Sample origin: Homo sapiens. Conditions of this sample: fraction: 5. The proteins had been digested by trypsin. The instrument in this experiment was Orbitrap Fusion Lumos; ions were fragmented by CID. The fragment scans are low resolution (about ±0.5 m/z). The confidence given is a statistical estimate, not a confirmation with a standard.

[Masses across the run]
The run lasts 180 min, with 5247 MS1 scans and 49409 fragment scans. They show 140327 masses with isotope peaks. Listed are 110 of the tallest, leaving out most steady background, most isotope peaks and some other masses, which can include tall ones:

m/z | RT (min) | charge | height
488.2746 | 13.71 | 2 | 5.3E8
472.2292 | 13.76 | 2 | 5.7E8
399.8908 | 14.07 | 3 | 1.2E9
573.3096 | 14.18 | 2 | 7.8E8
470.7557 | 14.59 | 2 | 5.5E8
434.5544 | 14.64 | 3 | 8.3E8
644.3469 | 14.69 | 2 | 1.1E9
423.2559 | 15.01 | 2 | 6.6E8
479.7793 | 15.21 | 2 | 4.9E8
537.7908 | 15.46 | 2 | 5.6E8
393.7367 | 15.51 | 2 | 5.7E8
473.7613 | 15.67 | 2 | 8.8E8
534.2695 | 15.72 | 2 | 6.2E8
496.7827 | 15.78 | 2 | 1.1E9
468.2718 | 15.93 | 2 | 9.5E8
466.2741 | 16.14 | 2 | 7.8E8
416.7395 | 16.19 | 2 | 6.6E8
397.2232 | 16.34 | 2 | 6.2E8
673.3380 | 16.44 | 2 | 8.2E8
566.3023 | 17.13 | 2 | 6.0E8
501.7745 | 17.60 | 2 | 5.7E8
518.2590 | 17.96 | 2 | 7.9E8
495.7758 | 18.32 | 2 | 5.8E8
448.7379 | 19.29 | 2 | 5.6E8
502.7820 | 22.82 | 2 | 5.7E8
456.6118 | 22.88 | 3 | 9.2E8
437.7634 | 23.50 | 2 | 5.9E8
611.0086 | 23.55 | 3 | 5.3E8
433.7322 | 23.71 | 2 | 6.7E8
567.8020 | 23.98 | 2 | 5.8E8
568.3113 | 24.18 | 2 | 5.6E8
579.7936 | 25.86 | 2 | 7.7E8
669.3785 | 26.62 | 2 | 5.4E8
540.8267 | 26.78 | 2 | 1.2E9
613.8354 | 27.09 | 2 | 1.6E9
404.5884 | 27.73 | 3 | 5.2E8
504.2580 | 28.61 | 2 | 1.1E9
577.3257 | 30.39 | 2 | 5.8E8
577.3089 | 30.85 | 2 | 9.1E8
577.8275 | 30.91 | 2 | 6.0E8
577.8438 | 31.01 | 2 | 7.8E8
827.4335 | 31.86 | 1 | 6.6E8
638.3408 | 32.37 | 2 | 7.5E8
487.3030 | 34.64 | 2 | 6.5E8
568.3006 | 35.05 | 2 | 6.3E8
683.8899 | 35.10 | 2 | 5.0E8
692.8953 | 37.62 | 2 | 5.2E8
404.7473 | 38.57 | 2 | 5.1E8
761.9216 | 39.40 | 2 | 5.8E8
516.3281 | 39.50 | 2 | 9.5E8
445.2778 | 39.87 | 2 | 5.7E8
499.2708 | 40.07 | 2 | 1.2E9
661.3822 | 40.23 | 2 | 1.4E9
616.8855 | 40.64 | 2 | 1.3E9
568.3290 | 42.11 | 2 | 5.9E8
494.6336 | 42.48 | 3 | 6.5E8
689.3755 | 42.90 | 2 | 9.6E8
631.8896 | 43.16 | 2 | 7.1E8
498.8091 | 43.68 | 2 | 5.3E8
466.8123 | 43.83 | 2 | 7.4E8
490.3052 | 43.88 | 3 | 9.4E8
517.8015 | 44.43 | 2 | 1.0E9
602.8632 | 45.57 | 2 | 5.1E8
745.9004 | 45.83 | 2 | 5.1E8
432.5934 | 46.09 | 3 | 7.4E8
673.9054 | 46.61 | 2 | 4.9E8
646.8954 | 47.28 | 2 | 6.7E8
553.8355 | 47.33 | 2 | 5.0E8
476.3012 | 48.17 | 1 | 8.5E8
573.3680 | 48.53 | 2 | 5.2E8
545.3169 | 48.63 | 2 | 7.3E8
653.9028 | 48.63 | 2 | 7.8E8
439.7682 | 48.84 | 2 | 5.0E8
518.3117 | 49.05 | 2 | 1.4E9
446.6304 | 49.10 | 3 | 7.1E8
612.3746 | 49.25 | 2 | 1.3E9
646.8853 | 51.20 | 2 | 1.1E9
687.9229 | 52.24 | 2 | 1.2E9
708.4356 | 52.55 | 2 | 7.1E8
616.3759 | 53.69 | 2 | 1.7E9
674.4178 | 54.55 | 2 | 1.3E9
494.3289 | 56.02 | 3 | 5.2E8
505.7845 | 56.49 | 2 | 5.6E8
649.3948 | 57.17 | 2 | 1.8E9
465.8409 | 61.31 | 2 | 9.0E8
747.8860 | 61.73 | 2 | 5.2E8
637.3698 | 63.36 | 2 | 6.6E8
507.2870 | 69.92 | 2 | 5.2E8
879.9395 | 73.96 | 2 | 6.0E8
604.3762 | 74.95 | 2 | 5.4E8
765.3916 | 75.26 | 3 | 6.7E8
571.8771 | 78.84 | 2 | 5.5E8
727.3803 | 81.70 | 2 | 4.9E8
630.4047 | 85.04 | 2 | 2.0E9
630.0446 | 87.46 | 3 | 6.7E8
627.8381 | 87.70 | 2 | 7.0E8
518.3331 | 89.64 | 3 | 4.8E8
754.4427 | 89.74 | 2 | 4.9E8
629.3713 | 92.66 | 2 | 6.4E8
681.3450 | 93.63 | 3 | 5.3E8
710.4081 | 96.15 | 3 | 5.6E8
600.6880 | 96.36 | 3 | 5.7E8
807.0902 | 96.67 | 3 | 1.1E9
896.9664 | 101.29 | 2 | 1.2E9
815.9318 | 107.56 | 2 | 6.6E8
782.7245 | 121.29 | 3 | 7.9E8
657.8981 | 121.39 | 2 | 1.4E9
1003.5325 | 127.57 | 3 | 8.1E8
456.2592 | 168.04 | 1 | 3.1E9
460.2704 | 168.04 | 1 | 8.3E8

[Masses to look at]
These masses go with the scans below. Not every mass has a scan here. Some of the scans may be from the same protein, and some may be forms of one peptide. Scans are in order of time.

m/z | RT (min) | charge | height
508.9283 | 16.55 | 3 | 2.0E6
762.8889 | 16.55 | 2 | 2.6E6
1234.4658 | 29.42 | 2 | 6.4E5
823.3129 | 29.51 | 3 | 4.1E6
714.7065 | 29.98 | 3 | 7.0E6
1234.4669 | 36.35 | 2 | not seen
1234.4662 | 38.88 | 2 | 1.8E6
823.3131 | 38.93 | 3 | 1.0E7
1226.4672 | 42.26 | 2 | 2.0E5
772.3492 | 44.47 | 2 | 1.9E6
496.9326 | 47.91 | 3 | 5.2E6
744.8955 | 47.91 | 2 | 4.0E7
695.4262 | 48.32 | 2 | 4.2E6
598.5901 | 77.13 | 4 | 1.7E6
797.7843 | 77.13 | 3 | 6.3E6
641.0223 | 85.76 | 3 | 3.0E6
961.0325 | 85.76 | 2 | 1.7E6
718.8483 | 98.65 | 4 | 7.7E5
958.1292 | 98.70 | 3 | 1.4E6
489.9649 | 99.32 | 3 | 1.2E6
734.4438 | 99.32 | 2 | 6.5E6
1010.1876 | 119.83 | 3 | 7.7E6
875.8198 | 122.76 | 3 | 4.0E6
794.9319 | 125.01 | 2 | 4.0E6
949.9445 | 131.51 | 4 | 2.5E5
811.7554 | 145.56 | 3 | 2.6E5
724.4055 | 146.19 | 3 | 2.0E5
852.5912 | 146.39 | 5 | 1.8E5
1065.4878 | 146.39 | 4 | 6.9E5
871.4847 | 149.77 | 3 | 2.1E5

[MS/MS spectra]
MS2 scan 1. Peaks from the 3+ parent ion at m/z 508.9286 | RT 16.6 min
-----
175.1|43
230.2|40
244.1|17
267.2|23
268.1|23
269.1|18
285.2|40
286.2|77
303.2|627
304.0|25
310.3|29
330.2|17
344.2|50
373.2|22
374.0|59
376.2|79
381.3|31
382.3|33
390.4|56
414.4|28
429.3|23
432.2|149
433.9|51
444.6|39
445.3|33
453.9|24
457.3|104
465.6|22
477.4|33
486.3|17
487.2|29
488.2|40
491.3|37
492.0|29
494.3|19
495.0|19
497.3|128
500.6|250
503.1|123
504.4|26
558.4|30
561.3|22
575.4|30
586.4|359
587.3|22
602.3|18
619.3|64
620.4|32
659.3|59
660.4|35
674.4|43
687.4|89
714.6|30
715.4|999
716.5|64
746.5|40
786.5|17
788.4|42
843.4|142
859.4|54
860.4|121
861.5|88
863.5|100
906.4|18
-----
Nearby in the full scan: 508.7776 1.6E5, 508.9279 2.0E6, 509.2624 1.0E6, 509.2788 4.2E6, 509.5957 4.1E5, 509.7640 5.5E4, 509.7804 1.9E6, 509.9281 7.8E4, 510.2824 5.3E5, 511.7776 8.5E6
Labelled peaks:
376.2: y1 +K(+229.16)
504.4: y2 +Q
619.3: y3 +D
390.4: y4++ +C(+57.02)
433.9: y5++ +S
659.3: b4
746.5: b5 +S
906.4: b6 +C(+57.02)
303.2: a1
620.4: y3 M+1
Candidates: {"(+229.16)-TAEQSC(+57.02)DQK(+229.16)": 0.99}

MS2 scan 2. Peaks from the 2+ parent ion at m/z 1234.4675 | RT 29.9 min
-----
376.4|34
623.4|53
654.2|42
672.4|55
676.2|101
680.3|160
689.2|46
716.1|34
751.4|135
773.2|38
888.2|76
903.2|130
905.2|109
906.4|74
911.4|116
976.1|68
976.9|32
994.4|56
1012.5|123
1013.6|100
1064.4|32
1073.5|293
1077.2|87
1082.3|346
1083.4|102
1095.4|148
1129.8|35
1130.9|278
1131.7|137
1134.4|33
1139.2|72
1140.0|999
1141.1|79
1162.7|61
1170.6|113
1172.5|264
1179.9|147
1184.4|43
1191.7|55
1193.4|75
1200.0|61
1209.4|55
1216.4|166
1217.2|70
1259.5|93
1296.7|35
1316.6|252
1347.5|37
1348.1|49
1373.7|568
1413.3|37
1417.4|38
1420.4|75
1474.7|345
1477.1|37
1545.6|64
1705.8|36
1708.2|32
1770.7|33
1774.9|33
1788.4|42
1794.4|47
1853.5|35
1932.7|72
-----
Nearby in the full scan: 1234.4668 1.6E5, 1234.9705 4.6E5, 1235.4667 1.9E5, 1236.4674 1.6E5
Labelled peaks:
376.4: y1 +K(+229.16)
623.4: y3 +SC(+57.02)
680.3: y4 +G
751.4: y5 +A
911.4: y6 +C(+57.02)
1012.5: y7 +T
1172.5: y8 +C(+57.02)
1259.5: y9 +S
1316.6: y10 +G
1373.7: y11 +G
1474.7: y12 +T
1545.6: y13 +A
1705.8: y14 +C(+57.02)
1082.3: y18++
1140.0: y19++ +D
676.2: b5
994.4: b8 +SC(+57.02)A
1095.4: b9 +T
1209.4: b11 +GG
1932.7: b18
1073.5: y18-H2O++
1130.9: y19-H2O++
905.2: b7-H2O
1134.4: b10-H2O
1770.7: b16-H2O
1013.6: y7 M+1
Candidates: {"(+42.01)-M(+15.99)DPNC(+57.02)SC(+57.02)ATGGSC(+57.02)TC(+57.02)AGSC(+57.02)K(+229.16)": 0.99}

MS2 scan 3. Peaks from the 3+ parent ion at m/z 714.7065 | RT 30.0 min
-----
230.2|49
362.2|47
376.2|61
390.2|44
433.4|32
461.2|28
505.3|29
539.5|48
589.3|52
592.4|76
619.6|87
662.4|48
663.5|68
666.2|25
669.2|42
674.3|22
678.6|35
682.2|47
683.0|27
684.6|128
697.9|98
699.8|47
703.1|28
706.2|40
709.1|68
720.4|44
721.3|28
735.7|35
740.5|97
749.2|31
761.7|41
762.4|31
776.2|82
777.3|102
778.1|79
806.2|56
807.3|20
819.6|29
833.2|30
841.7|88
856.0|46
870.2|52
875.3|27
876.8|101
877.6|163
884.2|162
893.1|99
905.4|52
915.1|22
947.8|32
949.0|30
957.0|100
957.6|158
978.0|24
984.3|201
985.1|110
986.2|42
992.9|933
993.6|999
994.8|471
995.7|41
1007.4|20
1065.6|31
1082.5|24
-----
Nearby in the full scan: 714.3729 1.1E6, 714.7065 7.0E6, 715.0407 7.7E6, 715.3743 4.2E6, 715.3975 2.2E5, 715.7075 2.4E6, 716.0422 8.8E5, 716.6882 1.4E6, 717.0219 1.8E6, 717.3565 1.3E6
Labelled peaks:
376.2: y1 +K(+229.16)
505.3: y2 +E
592.4: y3 +S
663.5: y4 +A
720.4: y5 +G
539.5: y6++ +K(+229.16)
619.6: y7++ +C(+57.02)
777.3: y10++ +GC(+57.02)V
841.7: y11++ +Q
876.8: y12++ +A
390.2: b1 +(+229.16)-C(+57.02)
461.2: b2 +A
589.3: b3 +Q
905.4: b6 +GC(+57.02)V
1065.6: b7 +C(+57.02)
740.5: b9++ +K(+229.16)G
776.2: b10++ +A
819.6: b11++ +S
884.2: b12++ +E
362.2: a1
433.4: a2
Candidates: {"(+229.16)-C(+57.02)AQGC(+57.02)VC(+57.02)K(+229.16)GASEK(+229.16)": 0.99}

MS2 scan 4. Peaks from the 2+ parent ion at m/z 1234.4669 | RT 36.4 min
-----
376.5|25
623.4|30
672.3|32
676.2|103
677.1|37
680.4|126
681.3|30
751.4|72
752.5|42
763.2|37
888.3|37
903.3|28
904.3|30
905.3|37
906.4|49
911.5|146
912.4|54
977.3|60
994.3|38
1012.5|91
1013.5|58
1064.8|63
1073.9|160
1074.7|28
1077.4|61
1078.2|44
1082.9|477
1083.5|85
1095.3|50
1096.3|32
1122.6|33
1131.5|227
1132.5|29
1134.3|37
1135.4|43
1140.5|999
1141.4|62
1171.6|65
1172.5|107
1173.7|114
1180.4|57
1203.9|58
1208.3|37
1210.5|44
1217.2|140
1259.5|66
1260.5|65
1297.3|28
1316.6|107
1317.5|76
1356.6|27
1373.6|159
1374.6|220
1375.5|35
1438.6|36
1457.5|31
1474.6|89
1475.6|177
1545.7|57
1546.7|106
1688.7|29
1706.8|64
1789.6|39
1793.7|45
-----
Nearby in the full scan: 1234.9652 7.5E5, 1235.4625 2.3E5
Same precursor as scan 2, but 7 min later. The peaks in common include scan 2's y6, y7, y8, y9, y10, y11, y12 and y13.
Labelled peaks:
623.4: y3 +SC(+57.02)K(+229.16)
680.4: y4 +G
751.4: y5 +A
911.5: y6 +C(+57.02)
1012.5: y7 +T
1172.5: y8 +C(+57.02)
1259.5: y9 +S
1316.6: y10 +G
1373.6: y11 +G
1474.6: y12 +T
1545.7: y13 +A
1082.9: y18++
676.2: b5
763.2: b6 +S
994.3: b8 +C(+57.02)A
1095.3: b9 +T
1356.6: y11-NH3
1457.5: y12-NH3
1688.7: y14-NH3
905.3: b7-H2O
906.4: b7-NH3
977.3: b8-NH3
1077.4: b9-H2O
1134.3: b10-H2O
1135.4: b10-NH3
1438.6: b13-H2O
1073.9: y18-H2O++ or y18-NH3++
677.1: b5 M+1
681.3: y4 M+1
752.5: y5 M+1
912.4: y6 M+1
1013.5: y7 M+1
1078.2: b9-H2O M+1
1096.3: b9 M+1
1260.5: y9 M+1
1317.5: y10 M+1
Candidates: {"(+42.01)-M(+15.99)DPNC(+57.02)SC(+57.02)ATGGSC(+57.02)TC(+57.02)AGSC(+57.02)K(+229.16)": 0.99}

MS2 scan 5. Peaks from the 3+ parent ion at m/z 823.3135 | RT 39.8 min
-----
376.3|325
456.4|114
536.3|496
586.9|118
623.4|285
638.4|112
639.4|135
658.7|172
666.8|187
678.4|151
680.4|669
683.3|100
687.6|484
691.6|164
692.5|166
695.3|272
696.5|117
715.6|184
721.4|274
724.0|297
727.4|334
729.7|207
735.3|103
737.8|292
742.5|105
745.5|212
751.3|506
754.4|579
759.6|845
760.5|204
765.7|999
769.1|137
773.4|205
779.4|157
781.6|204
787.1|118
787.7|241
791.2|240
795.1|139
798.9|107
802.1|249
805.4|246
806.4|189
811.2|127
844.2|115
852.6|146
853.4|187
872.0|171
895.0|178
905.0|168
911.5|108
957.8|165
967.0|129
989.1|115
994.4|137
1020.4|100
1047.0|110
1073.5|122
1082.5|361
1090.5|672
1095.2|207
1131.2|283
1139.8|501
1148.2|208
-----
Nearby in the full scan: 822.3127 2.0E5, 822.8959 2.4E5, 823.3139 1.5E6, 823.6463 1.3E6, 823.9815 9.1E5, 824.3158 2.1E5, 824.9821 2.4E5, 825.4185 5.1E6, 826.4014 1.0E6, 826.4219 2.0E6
The same neutral mass as scan 4, in a different charge state, but 3 min later. The peaks in common include scan 4's y3, y4, y5, y6 and y18++.
Labelled peaks:
376.3: y1 +K(+229.16)
536.3: y2 +C(+57.02)
623.4: y3 +S
680.4: y4 +G
751.3: y5 +A
911.5: y6 +C(+57.02)
456.4: y6++
586.9: y8++ +C(+57.02)T
658.7: y10++ +GS
687.6: y11++ +G
737.8: y12++ +T
773.4: y13++ +A
853.4: y14++ +C(+57.02)
1082.5: y18++
1139.8: y19++ +D
779.4: b14++
895.0: b16++ +C(+57.02)A
967.0: b18++ +GS
1047.0: b19++ +C(+57.02)
994.4: b8 or y7-H2O
Candidates: {"(+42.01)-M(+15.99)DPNC(+57.02)SC(+57.02)ATGGSC(+57.02)TC(+57.02)AGSC(+57.02)K(+229.16)": 0.99}

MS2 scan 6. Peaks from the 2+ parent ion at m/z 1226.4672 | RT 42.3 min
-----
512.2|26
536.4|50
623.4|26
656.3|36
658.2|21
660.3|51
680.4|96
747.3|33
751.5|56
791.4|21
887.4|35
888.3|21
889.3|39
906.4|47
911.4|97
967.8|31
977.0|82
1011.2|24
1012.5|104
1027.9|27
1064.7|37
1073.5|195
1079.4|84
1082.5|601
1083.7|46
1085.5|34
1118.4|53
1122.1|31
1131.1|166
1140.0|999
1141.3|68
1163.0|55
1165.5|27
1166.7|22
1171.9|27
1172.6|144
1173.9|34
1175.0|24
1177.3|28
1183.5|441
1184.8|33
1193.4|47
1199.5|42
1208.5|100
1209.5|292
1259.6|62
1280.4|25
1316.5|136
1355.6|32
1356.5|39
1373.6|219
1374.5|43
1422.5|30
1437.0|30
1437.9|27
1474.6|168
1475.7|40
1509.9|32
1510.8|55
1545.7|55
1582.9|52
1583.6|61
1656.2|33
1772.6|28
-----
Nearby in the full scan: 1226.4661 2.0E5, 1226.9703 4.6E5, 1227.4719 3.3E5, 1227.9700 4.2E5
Against scan 5, this peptide measures about 16.00 Da lighter. Recurring here: scan 5's y2, y3, y4, y5, y6, y18++ and y19++.
Labelled peaks:
536.4: y2 +C(+57.02)K(+229.16)
623.4: y3 +S
680.4: y4 +G
751.5: y5 +A
911.4: y6 +C(+57.02)
1012.5: y7 +T
1172.6: y8 +C(+57.02)
1259.6: y9 +S
1316.5: y10 +G
1373.6: y11 +G
1474.6: y12 +T
1545.7: y13 +A
977.0: y16++ +C(+57.02)SC(+57.02)
1082.5: y18++ +PN
1140.0: y19++ +D
660.3: b5
747.3: b6 +S
1079.4: b9 +C(+57.02)AT
1193.4: b11 +GG
1280.4: b12 +S
1772.6: b16
1355.6: y11-H2O
1073.5: y18-H2O++
1131.1: y19-H2O++
889.3: b7-H2O
1118.4: b10-H2O
1422.5: b13-H2O
1165.5: a11
1374.5: y11 M+1
1475.7: y12 M+1
Candidates: {"(+42.01)-MDPNC(+57.02)SC(+57.02)ATGGSC(+57.02)TC(+57.02)AGSC(+57.02)K(+229.16)": 0.99}

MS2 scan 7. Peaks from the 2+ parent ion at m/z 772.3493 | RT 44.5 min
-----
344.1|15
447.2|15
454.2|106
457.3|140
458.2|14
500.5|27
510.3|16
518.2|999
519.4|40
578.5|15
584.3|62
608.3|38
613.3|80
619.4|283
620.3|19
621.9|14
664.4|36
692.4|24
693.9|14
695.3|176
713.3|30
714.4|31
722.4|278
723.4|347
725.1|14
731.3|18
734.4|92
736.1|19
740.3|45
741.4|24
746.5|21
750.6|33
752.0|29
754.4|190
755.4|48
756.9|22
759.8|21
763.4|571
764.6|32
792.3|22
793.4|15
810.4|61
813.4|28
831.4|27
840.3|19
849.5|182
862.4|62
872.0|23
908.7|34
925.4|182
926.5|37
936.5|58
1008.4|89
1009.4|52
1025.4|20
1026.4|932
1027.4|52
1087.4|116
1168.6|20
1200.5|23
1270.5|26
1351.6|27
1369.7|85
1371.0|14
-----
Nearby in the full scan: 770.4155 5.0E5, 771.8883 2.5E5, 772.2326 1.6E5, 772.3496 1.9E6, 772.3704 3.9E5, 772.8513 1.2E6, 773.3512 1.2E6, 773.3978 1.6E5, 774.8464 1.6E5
Labelled peaks:
518.2: y4
619.4: y5 +T
734.4: y6 +D
849.5: y7 +D
936.5: y8 +S
1087.4: y9 +C(+47.98)
1200.5: y10 +L
457.3: b2 +(+229.16)-NL
608.3: b3 +C(+47.98)
695.3: b4 +S
810.4: b5 +D
925.4: b6 +D
1026.4: b7 +T
1270.5: b9 +PM(+15.99)
1369.7: b10 +V
831.4: y7-H2O
792.3: b5-H2O
1008.4: b7-H2O
1351.6: b10-H2O
763.4: precursor-H2O++
458.2: b2 M+1
519.4: y4 M+1
620.3: y5 M+1
926.5: b6 M+1
1027.4: b7 M+1
Candidates: {"(+229.16)-NLC(+47.98)SDDTPM(+15.99)VR": 0.90}

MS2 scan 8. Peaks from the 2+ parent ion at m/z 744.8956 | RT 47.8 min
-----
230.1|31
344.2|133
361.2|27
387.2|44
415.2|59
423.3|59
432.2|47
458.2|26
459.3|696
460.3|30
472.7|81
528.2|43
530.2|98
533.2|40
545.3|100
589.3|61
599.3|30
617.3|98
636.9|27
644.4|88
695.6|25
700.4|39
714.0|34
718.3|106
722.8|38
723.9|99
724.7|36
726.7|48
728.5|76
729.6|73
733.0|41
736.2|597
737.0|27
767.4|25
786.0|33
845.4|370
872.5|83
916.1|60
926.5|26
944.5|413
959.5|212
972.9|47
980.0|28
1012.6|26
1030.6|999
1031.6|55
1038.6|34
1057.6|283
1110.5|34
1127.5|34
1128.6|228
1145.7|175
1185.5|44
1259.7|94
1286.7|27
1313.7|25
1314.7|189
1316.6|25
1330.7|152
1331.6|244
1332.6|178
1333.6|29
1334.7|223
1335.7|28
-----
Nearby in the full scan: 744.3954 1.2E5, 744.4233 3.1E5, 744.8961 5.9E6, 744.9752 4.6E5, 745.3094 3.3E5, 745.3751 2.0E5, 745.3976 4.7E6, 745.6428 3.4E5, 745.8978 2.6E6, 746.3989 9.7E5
Labelled peaks:
361.2: y3 +GER
432.2: y4 +A
545.3: y5 +L
644.4: y6 +V
872.5: y8 +EV
959.5: y9 +S
1030.6: y10 +A
1145.7: y11 +D
344.2: b1 +(+229.16)-N
459.3: b2 +D
530.2: b3 +A
617.3: b4 +S
845.4: b6 +EV
944.5: b7 +V
1057.6: b8 +L
1128.6: b9 +A
1185.5: b10 +G
1314.7: b11 +E
415.2: y4-NH3
528.2: y5-NH3
1012.6: y10-H2O
1127.5: y11-H2O
599.3: b4-H2O
728.5: b5-H2O
926.5: b7-H2O
589.3: a4
718.3: a5
1286.7: a11
736.2: precursor-H2O++
460.3: b2 M+1
1031.6: y10 M+1
Candidates: {"(+229.16)-NDASEVVLAGER": 0.99}

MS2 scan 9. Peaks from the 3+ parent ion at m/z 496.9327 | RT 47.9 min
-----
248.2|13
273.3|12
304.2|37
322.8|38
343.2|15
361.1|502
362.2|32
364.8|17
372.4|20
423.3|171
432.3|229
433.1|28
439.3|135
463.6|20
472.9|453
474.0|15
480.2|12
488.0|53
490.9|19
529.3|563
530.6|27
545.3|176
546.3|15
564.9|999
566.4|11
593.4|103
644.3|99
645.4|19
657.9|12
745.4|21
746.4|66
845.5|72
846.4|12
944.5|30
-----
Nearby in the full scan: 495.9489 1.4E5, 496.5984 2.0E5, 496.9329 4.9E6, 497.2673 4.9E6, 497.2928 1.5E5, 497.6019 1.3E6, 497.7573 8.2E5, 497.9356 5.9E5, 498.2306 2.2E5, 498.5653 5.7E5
Same neutral mass as scan 8, at another charge and at about the same time. Shared peaks include scan 8's b6, b7, y3, y4, y5 and y6.
Labelled peaks:
304.2: y2 +ER
361.1: y3 +G
432.3: y4 +A
545.3: y5 +L
644.3: y6 +V
322.8: y6++
746.4: b5
845.5: b6 +V
423.3: b6++
944.5: b7 +V
472.9: b7++
529.3: b8++ +L
564.9: b9++ +A
593.4: b10++ +G
362.2: y3 M+1
433.1: y4 M+1
546.3: y5 M+1
645.4: y6 M+1
846.4: b6 M+1
Candidates: {"(+229.16)-NDASEVVLAGER": 0.99}

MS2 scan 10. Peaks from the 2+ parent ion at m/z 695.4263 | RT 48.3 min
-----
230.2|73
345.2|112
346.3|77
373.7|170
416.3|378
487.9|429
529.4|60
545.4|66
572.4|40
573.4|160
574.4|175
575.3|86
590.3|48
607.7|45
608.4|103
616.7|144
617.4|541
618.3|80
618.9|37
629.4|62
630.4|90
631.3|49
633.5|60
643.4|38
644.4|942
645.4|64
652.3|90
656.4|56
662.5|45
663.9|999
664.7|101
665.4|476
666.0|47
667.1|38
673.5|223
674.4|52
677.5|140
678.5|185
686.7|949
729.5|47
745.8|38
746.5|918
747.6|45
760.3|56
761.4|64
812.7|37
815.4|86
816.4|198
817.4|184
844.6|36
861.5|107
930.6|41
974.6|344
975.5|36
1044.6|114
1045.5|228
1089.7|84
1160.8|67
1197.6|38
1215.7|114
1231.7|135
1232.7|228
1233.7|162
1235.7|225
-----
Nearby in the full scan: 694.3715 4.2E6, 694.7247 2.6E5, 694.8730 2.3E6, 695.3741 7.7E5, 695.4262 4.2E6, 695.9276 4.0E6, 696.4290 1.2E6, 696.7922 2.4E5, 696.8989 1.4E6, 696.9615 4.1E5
Labelled peaks:
633.5: y3 +TK(+229.16)R
746.5: y4 +L
373.7: y4++
861.5: y5 +D
974.6: y6 +I
487.9: y6++
1089.7: y7 +D
545.4: y7++
416.3: b2 +(+229.16)-AD
529.4: b3 +I
644.4: b4 +D
1215.7: b7 +LTK(+229.16)
608.4: b7++
844.6: y5-NH3
686.7: precursor-H2O++
645.4: b4 M+1
747.6: y4 M+1
975.5: y6 M+1
Candidates: {"(+229.16)-ADIDLTK(+229.16)R": 0.80, "(+229.16)-ADLDITK(+229.16)R": 0.20}

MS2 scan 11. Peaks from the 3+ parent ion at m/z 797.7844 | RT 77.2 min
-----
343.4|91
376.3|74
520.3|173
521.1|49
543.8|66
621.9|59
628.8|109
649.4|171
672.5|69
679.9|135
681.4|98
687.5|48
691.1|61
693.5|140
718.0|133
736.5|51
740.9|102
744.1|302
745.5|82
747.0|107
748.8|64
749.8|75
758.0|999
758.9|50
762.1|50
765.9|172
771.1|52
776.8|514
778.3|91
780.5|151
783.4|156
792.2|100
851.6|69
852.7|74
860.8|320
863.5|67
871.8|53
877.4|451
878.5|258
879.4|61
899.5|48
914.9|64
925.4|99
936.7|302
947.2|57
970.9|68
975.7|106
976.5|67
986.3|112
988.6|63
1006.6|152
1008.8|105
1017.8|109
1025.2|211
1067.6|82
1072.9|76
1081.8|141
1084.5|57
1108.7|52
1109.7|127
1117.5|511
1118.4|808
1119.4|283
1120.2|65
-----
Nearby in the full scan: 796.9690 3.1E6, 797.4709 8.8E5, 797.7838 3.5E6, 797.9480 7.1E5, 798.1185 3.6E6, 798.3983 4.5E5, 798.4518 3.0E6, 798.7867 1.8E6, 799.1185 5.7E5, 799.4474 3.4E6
Labelled peaks:
376.3: y1 +K(+229.16)
520.3: y3 +SG
649.4: y4 +E
780.5: y5 +M
877.4: y6 +P
1006.6: y7 +E
747.0: y9++ +K(+229.16)E
860.8: y11++ +NL
925.4: y12++ +E
975.7: y13++ +T
1025.2: y14++ +V
343.4: b1 +(+229.16)-L
672.5: b4 +VTE
899.5: b6 +NL
628.8: b7++ +K(+229.16)
693.5: b8++ +E
758.0: b9++ +E
936.7: b12++ +PME
1008.8: b14++ +SG
851.6: y11-H2O++
792.2: precursor-H2O+++
878.5: y6 M+1
Candidates: {"(+229.16)-LVTENLK(+229.16)EEPMESGK(+229.16)": 0.99}

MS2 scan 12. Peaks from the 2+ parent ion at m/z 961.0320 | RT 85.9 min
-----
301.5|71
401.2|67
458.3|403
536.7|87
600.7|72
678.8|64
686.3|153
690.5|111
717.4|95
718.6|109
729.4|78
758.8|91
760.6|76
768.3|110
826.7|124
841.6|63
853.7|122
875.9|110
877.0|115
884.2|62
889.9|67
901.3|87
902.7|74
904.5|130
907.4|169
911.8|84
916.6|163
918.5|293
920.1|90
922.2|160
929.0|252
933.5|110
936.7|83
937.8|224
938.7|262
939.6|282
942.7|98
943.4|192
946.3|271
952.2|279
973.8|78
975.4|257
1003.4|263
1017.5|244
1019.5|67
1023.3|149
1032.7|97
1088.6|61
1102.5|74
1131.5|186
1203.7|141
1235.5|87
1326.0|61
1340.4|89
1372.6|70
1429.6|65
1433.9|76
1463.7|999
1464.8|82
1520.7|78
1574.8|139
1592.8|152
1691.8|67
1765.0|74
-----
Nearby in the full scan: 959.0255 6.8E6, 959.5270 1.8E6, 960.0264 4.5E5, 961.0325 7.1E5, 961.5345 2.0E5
Labelled peaks:
401.2: y3 +LIR
902.7: y8
1003.4: y9 +T
1203.7: y11 +SL
1463.7: y13 +PY
1592.8: y14 +E
458.3: b2 +(+229.16)-VE
718.6: b4 +PY
918.5: b6 +SL
1019.5: b7 +T
1433.9: b11
1520.7: b12 +S
686.3: y6-NH3
1574.8: y14-H2O
301.5: a1
690.5: a4
952.2: precursor-H2O++
1464.8: y13 M+1
Candidates: {"(+229.16)-VEPYSLTAQQSSLIR": 0.99}

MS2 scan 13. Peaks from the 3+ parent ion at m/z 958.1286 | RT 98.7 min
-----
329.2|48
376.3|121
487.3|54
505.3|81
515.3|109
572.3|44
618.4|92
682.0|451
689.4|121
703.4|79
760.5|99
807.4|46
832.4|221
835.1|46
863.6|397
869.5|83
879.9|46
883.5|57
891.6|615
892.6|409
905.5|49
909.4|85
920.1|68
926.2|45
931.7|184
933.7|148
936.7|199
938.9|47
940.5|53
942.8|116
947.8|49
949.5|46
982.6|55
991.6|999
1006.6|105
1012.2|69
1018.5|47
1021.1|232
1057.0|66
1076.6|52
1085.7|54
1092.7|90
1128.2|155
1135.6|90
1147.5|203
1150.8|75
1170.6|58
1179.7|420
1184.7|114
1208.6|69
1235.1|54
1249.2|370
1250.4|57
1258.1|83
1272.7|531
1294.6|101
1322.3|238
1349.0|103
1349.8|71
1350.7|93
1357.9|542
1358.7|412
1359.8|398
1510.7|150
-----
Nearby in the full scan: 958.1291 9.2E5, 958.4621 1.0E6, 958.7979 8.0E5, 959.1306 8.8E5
Labelled peaks:
376.3: y1 +K(+229.16)
505.3: y2 +E
618.4: y3 +L
689.4: y4 +A
760.5: y5 +A
891.6: y6 +M
1006.6: y7 +D
1135.6: y8 +E
682.0: y10++ +AR
863.6: y13++ +FSE
1021.1: y16++ +EGE
1085.7: y17++ +E
1179.7: y19++ +GM
1272.7: y21++ +GE
329.2: b1 +(+229.16)-V
515.3: b3 +GE
572.3: b4 +G
703.4: b5 +M
832.4: b6 +E
1018.5: b8 +EG
1147.5: b9 +E
1294.6: b10 +F
1510.7: b12 +SE
869.5: b14++ +AR
991.6: b16++ +ED
1057.0: b17++ +M
1092.7: b18++ +A
1128.2: b19++ +A
1184.7: b20++ +L
1249.2: b21++ +E
1076.6: y17-H2O++
1170.6: y19-H2O++
1235.1: y20-H2O++
982.6: b16-H2O++
892.6: y6 M+1
Candidates: {"(+229.16)-VGEGMEEGEFSEAREDMAALEK(+229.16)": 0.99}

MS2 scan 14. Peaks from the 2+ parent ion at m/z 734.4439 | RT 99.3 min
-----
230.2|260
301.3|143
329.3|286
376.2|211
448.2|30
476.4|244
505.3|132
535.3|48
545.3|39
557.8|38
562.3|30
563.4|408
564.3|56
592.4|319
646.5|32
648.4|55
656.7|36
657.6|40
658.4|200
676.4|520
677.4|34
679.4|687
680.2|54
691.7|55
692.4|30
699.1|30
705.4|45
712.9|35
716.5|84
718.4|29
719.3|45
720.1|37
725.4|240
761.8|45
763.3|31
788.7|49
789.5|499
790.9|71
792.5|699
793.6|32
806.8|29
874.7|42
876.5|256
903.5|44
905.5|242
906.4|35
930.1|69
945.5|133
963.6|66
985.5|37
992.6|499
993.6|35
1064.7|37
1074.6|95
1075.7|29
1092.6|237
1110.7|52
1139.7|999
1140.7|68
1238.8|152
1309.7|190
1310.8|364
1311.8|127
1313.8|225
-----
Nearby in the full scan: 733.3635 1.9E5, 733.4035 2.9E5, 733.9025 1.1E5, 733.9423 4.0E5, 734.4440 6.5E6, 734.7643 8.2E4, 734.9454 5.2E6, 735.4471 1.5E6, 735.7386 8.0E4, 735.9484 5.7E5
Labelled peaks:
376.2: y1 +K(+229.16)
505.3: y2 +E
592.4: y3 +S
679.4: y4 +S
792.5: y5 +I
905.5: y6 +I
992.6: y7 +S
1139.7: y8 +F
329.3: b1 +(+229.16)-V
476.4: b2 +F
563.4: b3 +S
676.4: b4 +I
789.5: b5 +I
876.5: b6 +S
963.6: b7 +S
1092.6: b8 +E
545.3: b3-H2O
658.4: b4-H2O
945.5: b7-H2O
1074.6: b8-H2O
301.3: a1
535.3: a3
648.4: a4
1064.7: a8
725.4: precursor-H2O++
564.3: b3 M+1
677.4: b4 M+1
793.6: y5 M+1
906.4: y6 M+1
993.6: y7 M+1
1075.7: b8-H2O M+1
1140.7: y8 M+1
Candidates: {"(+229.16)-VFSIISSEK(+229.16)": 0.99}

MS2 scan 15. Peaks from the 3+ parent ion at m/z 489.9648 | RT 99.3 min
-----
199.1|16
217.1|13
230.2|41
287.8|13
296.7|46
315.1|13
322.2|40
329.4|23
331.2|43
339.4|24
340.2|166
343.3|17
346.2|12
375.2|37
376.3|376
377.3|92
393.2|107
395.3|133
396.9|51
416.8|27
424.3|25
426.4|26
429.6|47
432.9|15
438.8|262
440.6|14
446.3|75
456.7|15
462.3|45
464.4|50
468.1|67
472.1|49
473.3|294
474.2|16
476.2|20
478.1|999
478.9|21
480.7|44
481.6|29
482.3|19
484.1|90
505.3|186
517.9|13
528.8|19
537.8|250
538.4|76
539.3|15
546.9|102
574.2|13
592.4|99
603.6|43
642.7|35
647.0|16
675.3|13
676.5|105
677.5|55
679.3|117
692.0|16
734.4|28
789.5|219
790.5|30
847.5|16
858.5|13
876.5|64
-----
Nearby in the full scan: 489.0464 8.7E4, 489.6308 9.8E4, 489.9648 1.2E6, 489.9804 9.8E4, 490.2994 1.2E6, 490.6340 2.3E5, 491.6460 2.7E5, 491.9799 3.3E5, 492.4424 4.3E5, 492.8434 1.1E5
The same neutral mass as scan 14, in a different charge state and at about the same time. Shared peaks include that scan's b2, b4, b5, b6, y1, y2, y3 and y4.
Labelled peaks:
376.3: y1 +K(+229.16)
505.3: y2 +E
592.4: y3 +S
296.7: y3++
679.3: y4 +S
340.2: y4++
396.9: y5++ +I
476.2: b2 +(+229.16)-VF
676.5: b4 +SI
789.5: b5 +I
395.3: b5++
876.5: b6 +S
438.8: b6++
546.9: b8++ +SE
473.3: b7-H2O++
537.8: b8-H2O++
484.1: precursor-H2O+++
377.3: y1 M+1
677.5: b4 M+1
790.5: b5 M+1
Candidates: {"(+229.16)-VFSIISSEK(+229.16)": 0.99}

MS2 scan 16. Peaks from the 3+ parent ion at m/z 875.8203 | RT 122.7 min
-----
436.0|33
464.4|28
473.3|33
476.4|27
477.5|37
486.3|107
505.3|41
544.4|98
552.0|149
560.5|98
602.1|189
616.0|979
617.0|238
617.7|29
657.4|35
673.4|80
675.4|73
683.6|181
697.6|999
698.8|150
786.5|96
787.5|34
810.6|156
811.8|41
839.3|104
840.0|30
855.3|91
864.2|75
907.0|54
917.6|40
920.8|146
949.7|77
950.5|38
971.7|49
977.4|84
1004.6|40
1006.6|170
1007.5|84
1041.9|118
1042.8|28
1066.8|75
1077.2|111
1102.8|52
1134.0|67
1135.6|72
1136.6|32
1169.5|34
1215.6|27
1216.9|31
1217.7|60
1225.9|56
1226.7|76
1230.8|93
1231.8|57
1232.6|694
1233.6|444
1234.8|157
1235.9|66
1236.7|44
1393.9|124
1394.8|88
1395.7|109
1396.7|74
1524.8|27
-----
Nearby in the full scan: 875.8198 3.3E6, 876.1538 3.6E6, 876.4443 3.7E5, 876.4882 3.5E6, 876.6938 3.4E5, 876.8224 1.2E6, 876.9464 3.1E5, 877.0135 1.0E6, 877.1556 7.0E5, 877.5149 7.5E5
Labelled peaks:
473.3: y4
544.4: y5 +A
673.4: y6 +E
786.5: y7 +L
949.7: y8 +Y
1006.6: y9 +G
1135.6: y10 +E
1232.6: y11 +P
1395.7: y12 +Y
436.0: b4++
971.7: b5 +T
486.3: b5++
1102.8: b6 +M
552.0: b6++
1230.8: b7 +Q
616.0: b7++
1393.9: b8 +Y
697.6: b8++
810.6: b10++ +PE
839.3: b11++ +G
920.8: b12++ +Y
977.4: b13++ +L
1041.9: b14++ +E
1077.2: b15++ +A
1215.6: y11-NH3
683.6: b2-NH3
787.5: y7 M+1
950.5: y8 M+1
1007.5: y9 M+1
1136.6: y10 M+1
1231.8: b7 M+1
1233.6: y11 M+1
1394.8: b8 M+1
1396.7: y12 M+1
Candidates: {"(+229.16)-K(+229.16)LGLTMQYPEGYLEALANR": 0.99}

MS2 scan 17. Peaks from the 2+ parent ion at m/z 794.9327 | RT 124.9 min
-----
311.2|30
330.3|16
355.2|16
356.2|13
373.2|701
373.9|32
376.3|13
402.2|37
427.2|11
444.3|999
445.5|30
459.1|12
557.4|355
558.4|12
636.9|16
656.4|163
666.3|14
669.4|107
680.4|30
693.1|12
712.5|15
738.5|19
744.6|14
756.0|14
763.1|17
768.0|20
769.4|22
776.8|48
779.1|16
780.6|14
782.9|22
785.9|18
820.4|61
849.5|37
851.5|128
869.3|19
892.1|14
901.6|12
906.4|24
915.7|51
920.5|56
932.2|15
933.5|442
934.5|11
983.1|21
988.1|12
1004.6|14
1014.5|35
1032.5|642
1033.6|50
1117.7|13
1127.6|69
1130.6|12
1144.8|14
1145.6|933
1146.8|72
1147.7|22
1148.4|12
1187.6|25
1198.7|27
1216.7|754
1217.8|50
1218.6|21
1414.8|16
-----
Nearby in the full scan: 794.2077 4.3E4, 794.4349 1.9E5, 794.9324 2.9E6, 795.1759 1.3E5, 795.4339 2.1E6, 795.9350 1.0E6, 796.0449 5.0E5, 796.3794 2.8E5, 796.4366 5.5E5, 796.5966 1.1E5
Labelled peaks:
373.2: y3 +PTR
444.3: y4 +A
557.4: y5 +L
656.4: y6 +V
769.4: y7 +L
920.5: y8 +C(+47.98)
1187.6: y11 +GPI
402.2: b2 +(+229.16)-GD
669.4: b5 +GPI
820.4: b6 +C(+47.98)
933.5: b7 +L
1032.5: b8 +V
1145.6: b9 +L
1216.7: b10 +A
1414.8: b12 +PT
1014.5: b8-H2O
1127.6: b9-H2O
1198.7: b10-H2O
445.5: y4 M+1
558.4: y5 M+1
934.5: b7 M+1
1146.8: b9 M+1
1217.8: b10 M+1
Candidates: {"(+229.16)-GDGPIC(+47.98)LVLAPTR": 0.90}

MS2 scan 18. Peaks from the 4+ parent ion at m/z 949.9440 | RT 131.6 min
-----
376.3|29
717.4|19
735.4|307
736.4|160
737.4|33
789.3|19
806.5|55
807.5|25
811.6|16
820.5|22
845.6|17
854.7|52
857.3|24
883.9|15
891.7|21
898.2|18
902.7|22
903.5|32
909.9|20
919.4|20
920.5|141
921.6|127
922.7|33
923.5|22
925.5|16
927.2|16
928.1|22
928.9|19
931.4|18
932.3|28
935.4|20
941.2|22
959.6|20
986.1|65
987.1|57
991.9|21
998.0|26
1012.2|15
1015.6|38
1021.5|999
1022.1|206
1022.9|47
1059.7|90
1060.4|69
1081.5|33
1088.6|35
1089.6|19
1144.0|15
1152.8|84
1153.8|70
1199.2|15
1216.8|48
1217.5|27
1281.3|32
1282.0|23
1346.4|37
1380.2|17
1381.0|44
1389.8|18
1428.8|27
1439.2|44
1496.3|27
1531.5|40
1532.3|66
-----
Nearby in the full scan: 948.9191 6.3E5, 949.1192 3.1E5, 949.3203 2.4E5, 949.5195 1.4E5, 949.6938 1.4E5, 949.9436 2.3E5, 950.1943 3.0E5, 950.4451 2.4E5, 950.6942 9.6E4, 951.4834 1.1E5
Labelled peaks:
376.3: y1 +K(+229.16)
735.4: y4 +PFD
806.5: y5 +A
920.5: y6 +N
986.1: b15++
1152.8: b18++ +FGE
1216.8: b19++ +Q
1281.3: b20++ +E
1531.5: b25++
903.5: y6-NH3
1059.7: b16++ or y25+++
736.4: y4 M+1
807.5: y5 M+1
Candidates: {"(+229.16)-MTSAFIDHFGFNDEEFGEQEESVNAPFDK(+229.16) isolated at M+1": 0.70, "(+229.16)-MTSAFIDHFGFN(+0.98)DEEFGEQEESVNAPFDK(+229.16)": 0.15, "another sequence or form": 0.15}

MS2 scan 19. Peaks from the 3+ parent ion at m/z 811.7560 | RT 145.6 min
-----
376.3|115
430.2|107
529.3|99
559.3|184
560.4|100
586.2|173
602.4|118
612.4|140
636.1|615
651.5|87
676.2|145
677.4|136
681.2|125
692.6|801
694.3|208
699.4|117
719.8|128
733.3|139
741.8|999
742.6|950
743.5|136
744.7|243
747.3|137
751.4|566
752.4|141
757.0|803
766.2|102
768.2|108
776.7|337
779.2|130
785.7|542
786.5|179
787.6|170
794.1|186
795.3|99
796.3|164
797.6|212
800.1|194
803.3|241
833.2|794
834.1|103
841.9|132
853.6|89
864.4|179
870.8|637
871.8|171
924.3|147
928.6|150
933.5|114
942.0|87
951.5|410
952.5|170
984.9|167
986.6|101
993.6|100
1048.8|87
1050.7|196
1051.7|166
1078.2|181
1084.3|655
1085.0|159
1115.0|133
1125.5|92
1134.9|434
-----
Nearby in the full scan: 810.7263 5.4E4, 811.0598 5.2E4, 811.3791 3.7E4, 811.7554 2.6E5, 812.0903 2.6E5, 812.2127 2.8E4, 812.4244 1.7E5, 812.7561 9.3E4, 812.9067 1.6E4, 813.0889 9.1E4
Labelled peaks:
694.3: y6
751.4: y7 +G
864.4: y8 +I
951.5: y9 +S
1050.7: y10 +V
430.2: b2 +(+229.16)-VT
559.3: b3 +E
636.1: b10++
692.6: b11++ +L
741.8: b12++ +V
785.7: b13++ +S
841.9: b14++ +I
870.8: b15++ +G
1048.8: b18++ +DLQ
1084.3: b19++ +A
1134.9: b20++ +T
933.5: y9-H2O
776.7: b13-H2O++
833.2: b14-H2O++
752.4: y7 M+1
952.5: y9 M+1
1051.7: y10 M+1
Candidates: {"(+229.16)-VTEPSAPC(+57.02)QALVSIGDLQATF": 0.90}

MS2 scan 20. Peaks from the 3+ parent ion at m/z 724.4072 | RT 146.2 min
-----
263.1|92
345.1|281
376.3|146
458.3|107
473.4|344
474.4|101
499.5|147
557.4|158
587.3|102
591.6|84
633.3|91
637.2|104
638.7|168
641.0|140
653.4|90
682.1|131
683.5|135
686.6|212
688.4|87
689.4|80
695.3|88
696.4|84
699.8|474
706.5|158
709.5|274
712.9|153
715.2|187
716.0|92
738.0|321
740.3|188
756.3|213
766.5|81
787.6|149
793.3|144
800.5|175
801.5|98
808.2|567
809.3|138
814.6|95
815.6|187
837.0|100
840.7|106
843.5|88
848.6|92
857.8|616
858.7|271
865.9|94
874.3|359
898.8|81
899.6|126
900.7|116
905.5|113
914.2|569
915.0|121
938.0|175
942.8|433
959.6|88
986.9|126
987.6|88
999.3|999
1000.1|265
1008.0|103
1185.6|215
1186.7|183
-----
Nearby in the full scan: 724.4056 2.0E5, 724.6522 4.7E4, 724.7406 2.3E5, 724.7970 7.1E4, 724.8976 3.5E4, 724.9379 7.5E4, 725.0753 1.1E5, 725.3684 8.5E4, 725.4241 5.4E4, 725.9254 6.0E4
Labelled peaks:
345.1: y3 +GIR
458.3: y4 +I
557.4: y5 +V
800.5: y7 +NE
899.6: y8 +V
683.5: b4
637.2: b9++
808.2: b12++ +VNE
857.8: b13++ +V
914.2: b14++ +I
942.8: b15++ +G
999.3: b16++ +I
686.6: b10++ or y6
Candidates: {"(+229.16)-LNIISNLDC(+57.02)VNEVIGIR": 0.90}

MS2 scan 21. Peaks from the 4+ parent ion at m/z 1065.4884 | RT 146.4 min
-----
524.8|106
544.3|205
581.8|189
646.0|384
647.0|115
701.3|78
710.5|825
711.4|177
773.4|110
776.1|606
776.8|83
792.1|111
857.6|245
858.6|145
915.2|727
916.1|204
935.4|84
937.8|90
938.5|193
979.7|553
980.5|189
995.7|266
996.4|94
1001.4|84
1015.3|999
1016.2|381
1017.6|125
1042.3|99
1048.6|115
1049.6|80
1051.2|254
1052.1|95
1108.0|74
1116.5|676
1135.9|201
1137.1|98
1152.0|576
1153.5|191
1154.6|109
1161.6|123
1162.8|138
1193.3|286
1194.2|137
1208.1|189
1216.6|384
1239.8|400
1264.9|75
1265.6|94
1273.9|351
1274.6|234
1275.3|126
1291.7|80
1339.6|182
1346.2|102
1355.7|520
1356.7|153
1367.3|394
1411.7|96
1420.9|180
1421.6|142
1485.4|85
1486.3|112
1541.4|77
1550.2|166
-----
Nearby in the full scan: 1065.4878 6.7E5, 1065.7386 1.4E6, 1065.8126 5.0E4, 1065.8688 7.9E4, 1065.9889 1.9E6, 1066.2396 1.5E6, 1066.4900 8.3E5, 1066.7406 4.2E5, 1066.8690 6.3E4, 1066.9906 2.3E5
Labelled peaks:
544.3: y4
773.4: y6 +ND
1153.5: y9 +HNE
792.1: y13++
995.7: y16++ +DYE
1116.5: y18++ +IQ
1152.0: y19++ +A
1273.9: y21++ +DE
1420.9: y23++ +MY
1485.4: y24++ +E
701.3: b4
935.4: b6 +AY
1048.6: b7 +L
524.8: b7++
1161.6: b8 +I
646.0: b9++ +E
710.5: b10++ +E
776.1: b11++ +M
857.6: b12++ +Y
915.2: b13++ +D
979.7: b14++ +E
1015.3: b15++ +A
1135.9: b17++ +IQ
1193.3: b18++ +D
1274.6: b19++ +Y
1339.6: b20++ +E
1108.0: y18-NH3++
1541.4: y25-NH3++
1265.6: b19-H2O++ or y10-NH3
1049.6: b7 M+1
1154.6: y9 M+1
Candidates: {"(+229.16)-DRAEAYLIEEMYDEAIQDYETAQEHNENDQQIR": 0.99}

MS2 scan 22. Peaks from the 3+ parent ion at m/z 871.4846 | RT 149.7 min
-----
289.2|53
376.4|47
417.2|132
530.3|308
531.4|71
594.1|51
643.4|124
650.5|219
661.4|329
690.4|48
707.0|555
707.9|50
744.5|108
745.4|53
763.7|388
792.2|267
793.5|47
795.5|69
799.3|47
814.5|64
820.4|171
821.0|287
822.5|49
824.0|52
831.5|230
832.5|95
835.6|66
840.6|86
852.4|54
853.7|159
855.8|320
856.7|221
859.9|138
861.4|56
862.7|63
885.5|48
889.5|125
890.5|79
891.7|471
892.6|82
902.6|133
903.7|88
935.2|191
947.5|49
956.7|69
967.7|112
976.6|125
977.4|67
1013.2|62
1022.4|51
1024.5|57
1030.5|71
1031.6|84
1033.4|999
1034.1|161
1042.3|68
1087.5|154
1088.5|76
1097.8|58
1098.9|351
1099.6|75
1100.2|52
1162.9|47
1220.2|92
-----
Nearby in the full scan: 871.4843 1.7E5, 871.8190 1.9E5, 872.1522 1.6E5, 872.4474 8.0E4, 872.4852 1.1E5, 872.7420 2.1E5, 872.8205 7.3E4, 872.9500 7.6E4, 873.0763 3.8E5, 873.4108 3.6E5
Labelled peaks:
289.2: y2 +NR
417.2: y3 +Q
530.3: y4 +L
643.4: y5 +L
744.5: y6 +T
831.5: y7 +S
902.6: y8 +A
1030.5: y10 +GA
1087.5: y11 +G
862.7: y17++
1099.6: y21++
690.4: b4
889.5: b6 +AQ
650.5: b10++
707.0: b11++ +L
763.7: b12++ +L
792.2: b13++ +G
820.4: b14++ +G
855.8: b15++ +A
891.7: b16++ +A
935.2: b17++ +S
1042.3: b19++ +TL
1098.9: b20++ +L
814.5: y7-NH3
885.5: y8-NH3
853.7: y17-H2O++
1033.4: b19-H2O++
976.6: b7 or b18-H2O++
531.4: y4 M+1
745.4: y6 M+1
832.5: y7 M+1
890.5: b6 M+1
903.7: y8 M+1
1088.5: y11 M+1
Candidates: {"(+229.16)-NAQM(+15.99)AQSPILLLGGAASTLLQNR": 0.99}

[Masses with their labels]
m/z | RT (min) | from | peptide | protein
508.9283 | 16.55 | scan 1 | (+229.16)-TAEQSC(+57.02)DQK(+229.16) | UHRF1
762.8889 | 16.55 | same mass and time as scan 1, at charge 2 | (+229.16)-TAEQSC(+57.02)DQK(+229.16) | UHRF1
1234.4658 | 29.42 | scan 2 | (+42.01)-M(+15.99)DPNC(+57.02)SC(+57.02)ATGGSC(+57.02)TC(+57.02)AGSC(+57.02)K(+229.16) | MT1E
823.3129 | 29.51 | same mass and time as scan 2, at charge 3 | (+42.01)-M(+15.99)DPNC(+57.02)SC(+57.02)ATGGSC(+57.02)TC(+57.02)AGSC(+57.02)K(+229.16) | MT1E
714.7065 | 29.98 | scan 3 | (+229.16)-C(+57.02)AQGC(+57.02)VC(+57.02)K(+229.16)GASEK(+229.16) | MT1E (or a close relative)
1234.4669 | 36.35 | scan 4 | (+42.01)-M(+15.99)DPNC(+57.02)SC(+57.02)ATGGSC(+57.02)TC(+57.02)AGSC(+57.02)K(+229.16) | MT1E
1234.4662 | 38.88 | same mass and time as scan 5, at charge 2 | (+42.01)-M(+15.99)DPNC(+57.02)SC(+57.02)ATGGSC(+57.02)TC(+57.02)AGSC(+57.02)K(+229.16) | MT1E
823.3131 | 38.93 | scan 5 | (+42.01)-M(+15.99)DPNC(+57.02)SC(+57.02)ATGGSC(+57.02)TC(+57.02)AGSC(+57.02)K(+229.16) | MT1E
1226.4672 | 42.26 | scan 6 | (+42.01)-MDPNC(+57.02)SC(+57.02)ATGGSC(+57.02)TC(+57.02)AGSC(+57.02)K(+229.16) | MT1E
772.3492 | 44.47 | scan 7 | (+229.16)-NLC(+47.98)SDDTPM(+15.99)VR | PPP2R1A
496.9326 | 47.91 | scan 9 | (+229.16)-NDASEVVLAGER | UHRF1
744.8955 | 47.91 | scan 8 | (+229.16)-NDASEVVLAGER | UHRF1
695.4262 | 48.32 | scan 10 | (+229.16)-ADIDLTK(+229.16)R (I or L uncertain) | RPS18 (or a close relative)
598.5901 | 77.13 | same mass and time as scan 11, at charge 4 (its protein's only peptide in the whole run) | (+229.16)-LVTENLK(+229.16)EEPMESGK(+229.16) | ANO10 (rests on one peptide)
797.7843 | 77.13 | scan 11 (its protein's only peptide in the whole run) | (+229.16)-LVTENLK(+229.16)EEPMESGK(+229.16) | ANO10 (rests on one peptide)
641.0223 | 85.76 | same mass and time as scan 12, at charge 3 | (+229.16)-VEPYSLTAQQSSLIR | UHRF1
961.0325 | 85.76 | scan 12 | (+229.16)-VEPYSLTAQQSSLIR | UHRF1
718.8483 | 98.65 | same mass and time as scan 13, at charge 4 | (+229.16)-VGEGMEEGEFSEAREDMAALEK(+229.16) | TUBA1B (or a close relative)
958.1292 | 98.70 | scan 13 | (+229.16)-VGEGMEEGEFSEAREDMAALEK(+229.16) | TUBA1B (or a close relative)
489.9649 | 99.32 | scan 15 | (+229.16)-VFSIISSEK(+229.16) | NVL
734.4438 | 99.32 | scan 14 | (+229.16)-VFSIISSEK(+229.16) | NVL
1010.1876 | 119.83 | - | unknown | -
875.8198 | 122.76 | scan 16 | (+229.16)-K(+229.16)LGLTMQYPEGYLEALANR | UHRF1
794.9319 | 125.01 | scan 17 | (+229.16)-GDGPIC(+47.98)LVLAPTR | DDX5 (or a close relative)
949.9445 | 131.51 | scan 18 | (+229.16)-MTSAFIDHFGFNDEEFGEQEESVNAPFDK(+229.16) isolated at M+1 (uncertain) | PPP6R1
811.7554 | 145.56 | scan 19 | (+229.16)-VTEPSAPC(+57.02)QALVSIGDLQATF | PPP6R1
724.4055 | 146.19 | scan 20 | (+229.16)-LNIISNLDC(+57.02)VNEVIGIR | PPP2R1A (or a close relative)
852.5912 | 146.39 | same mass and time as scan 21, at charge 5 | (+229.16)-DRAEAYLIEEMYDEAIQDYETAQEHNENDQQIR | DNAJC3
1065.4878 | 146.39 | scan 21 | (+229.16)-DRAEAYLIEEMYDEAIQDYETAQEHNENDQQIR | DNAJC3
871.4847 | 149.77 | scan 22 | (+229.16)-NAQM(+15.99)AQSPILLLGGAASTLLQNR | ILVBL

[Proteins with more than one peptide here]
- Scans 1, 8, 9, 12 and 16: 4 peptides of E3 ubiquitin-protein ligase UHRF1 (UHRF1, Q96T88). These scans cover residues 365-376, 492-500, 600-618 and 671-685 of its 793 residues.
- Scans 2, 3, 4, 5 and 6: 2 peptides of Metallothionein-1E (MT1E, P04732). These scans cover residues 1-20 and 44-56 of its 61 residues. 1 of the peptides could also come from a close relative.
- Scans 7 and 20: 2 peptides of Serine/threonine-protein phosphatase 2A 65 kDa regulatory subunit A alpha isoform (PPP2R1A, P30153). These scans cover residues 172-182 and 382-398 of its 589 residues. 1 of the peptides could also come from a close relative.
- Scans 18 and 19: 2 peptides of Serine/threonine-protein phosphatase 6 regulatory subunit 1 (PPP6R1, Q9UPN7). These scans cover residues 561-589 and 788-808 of its 881 residues.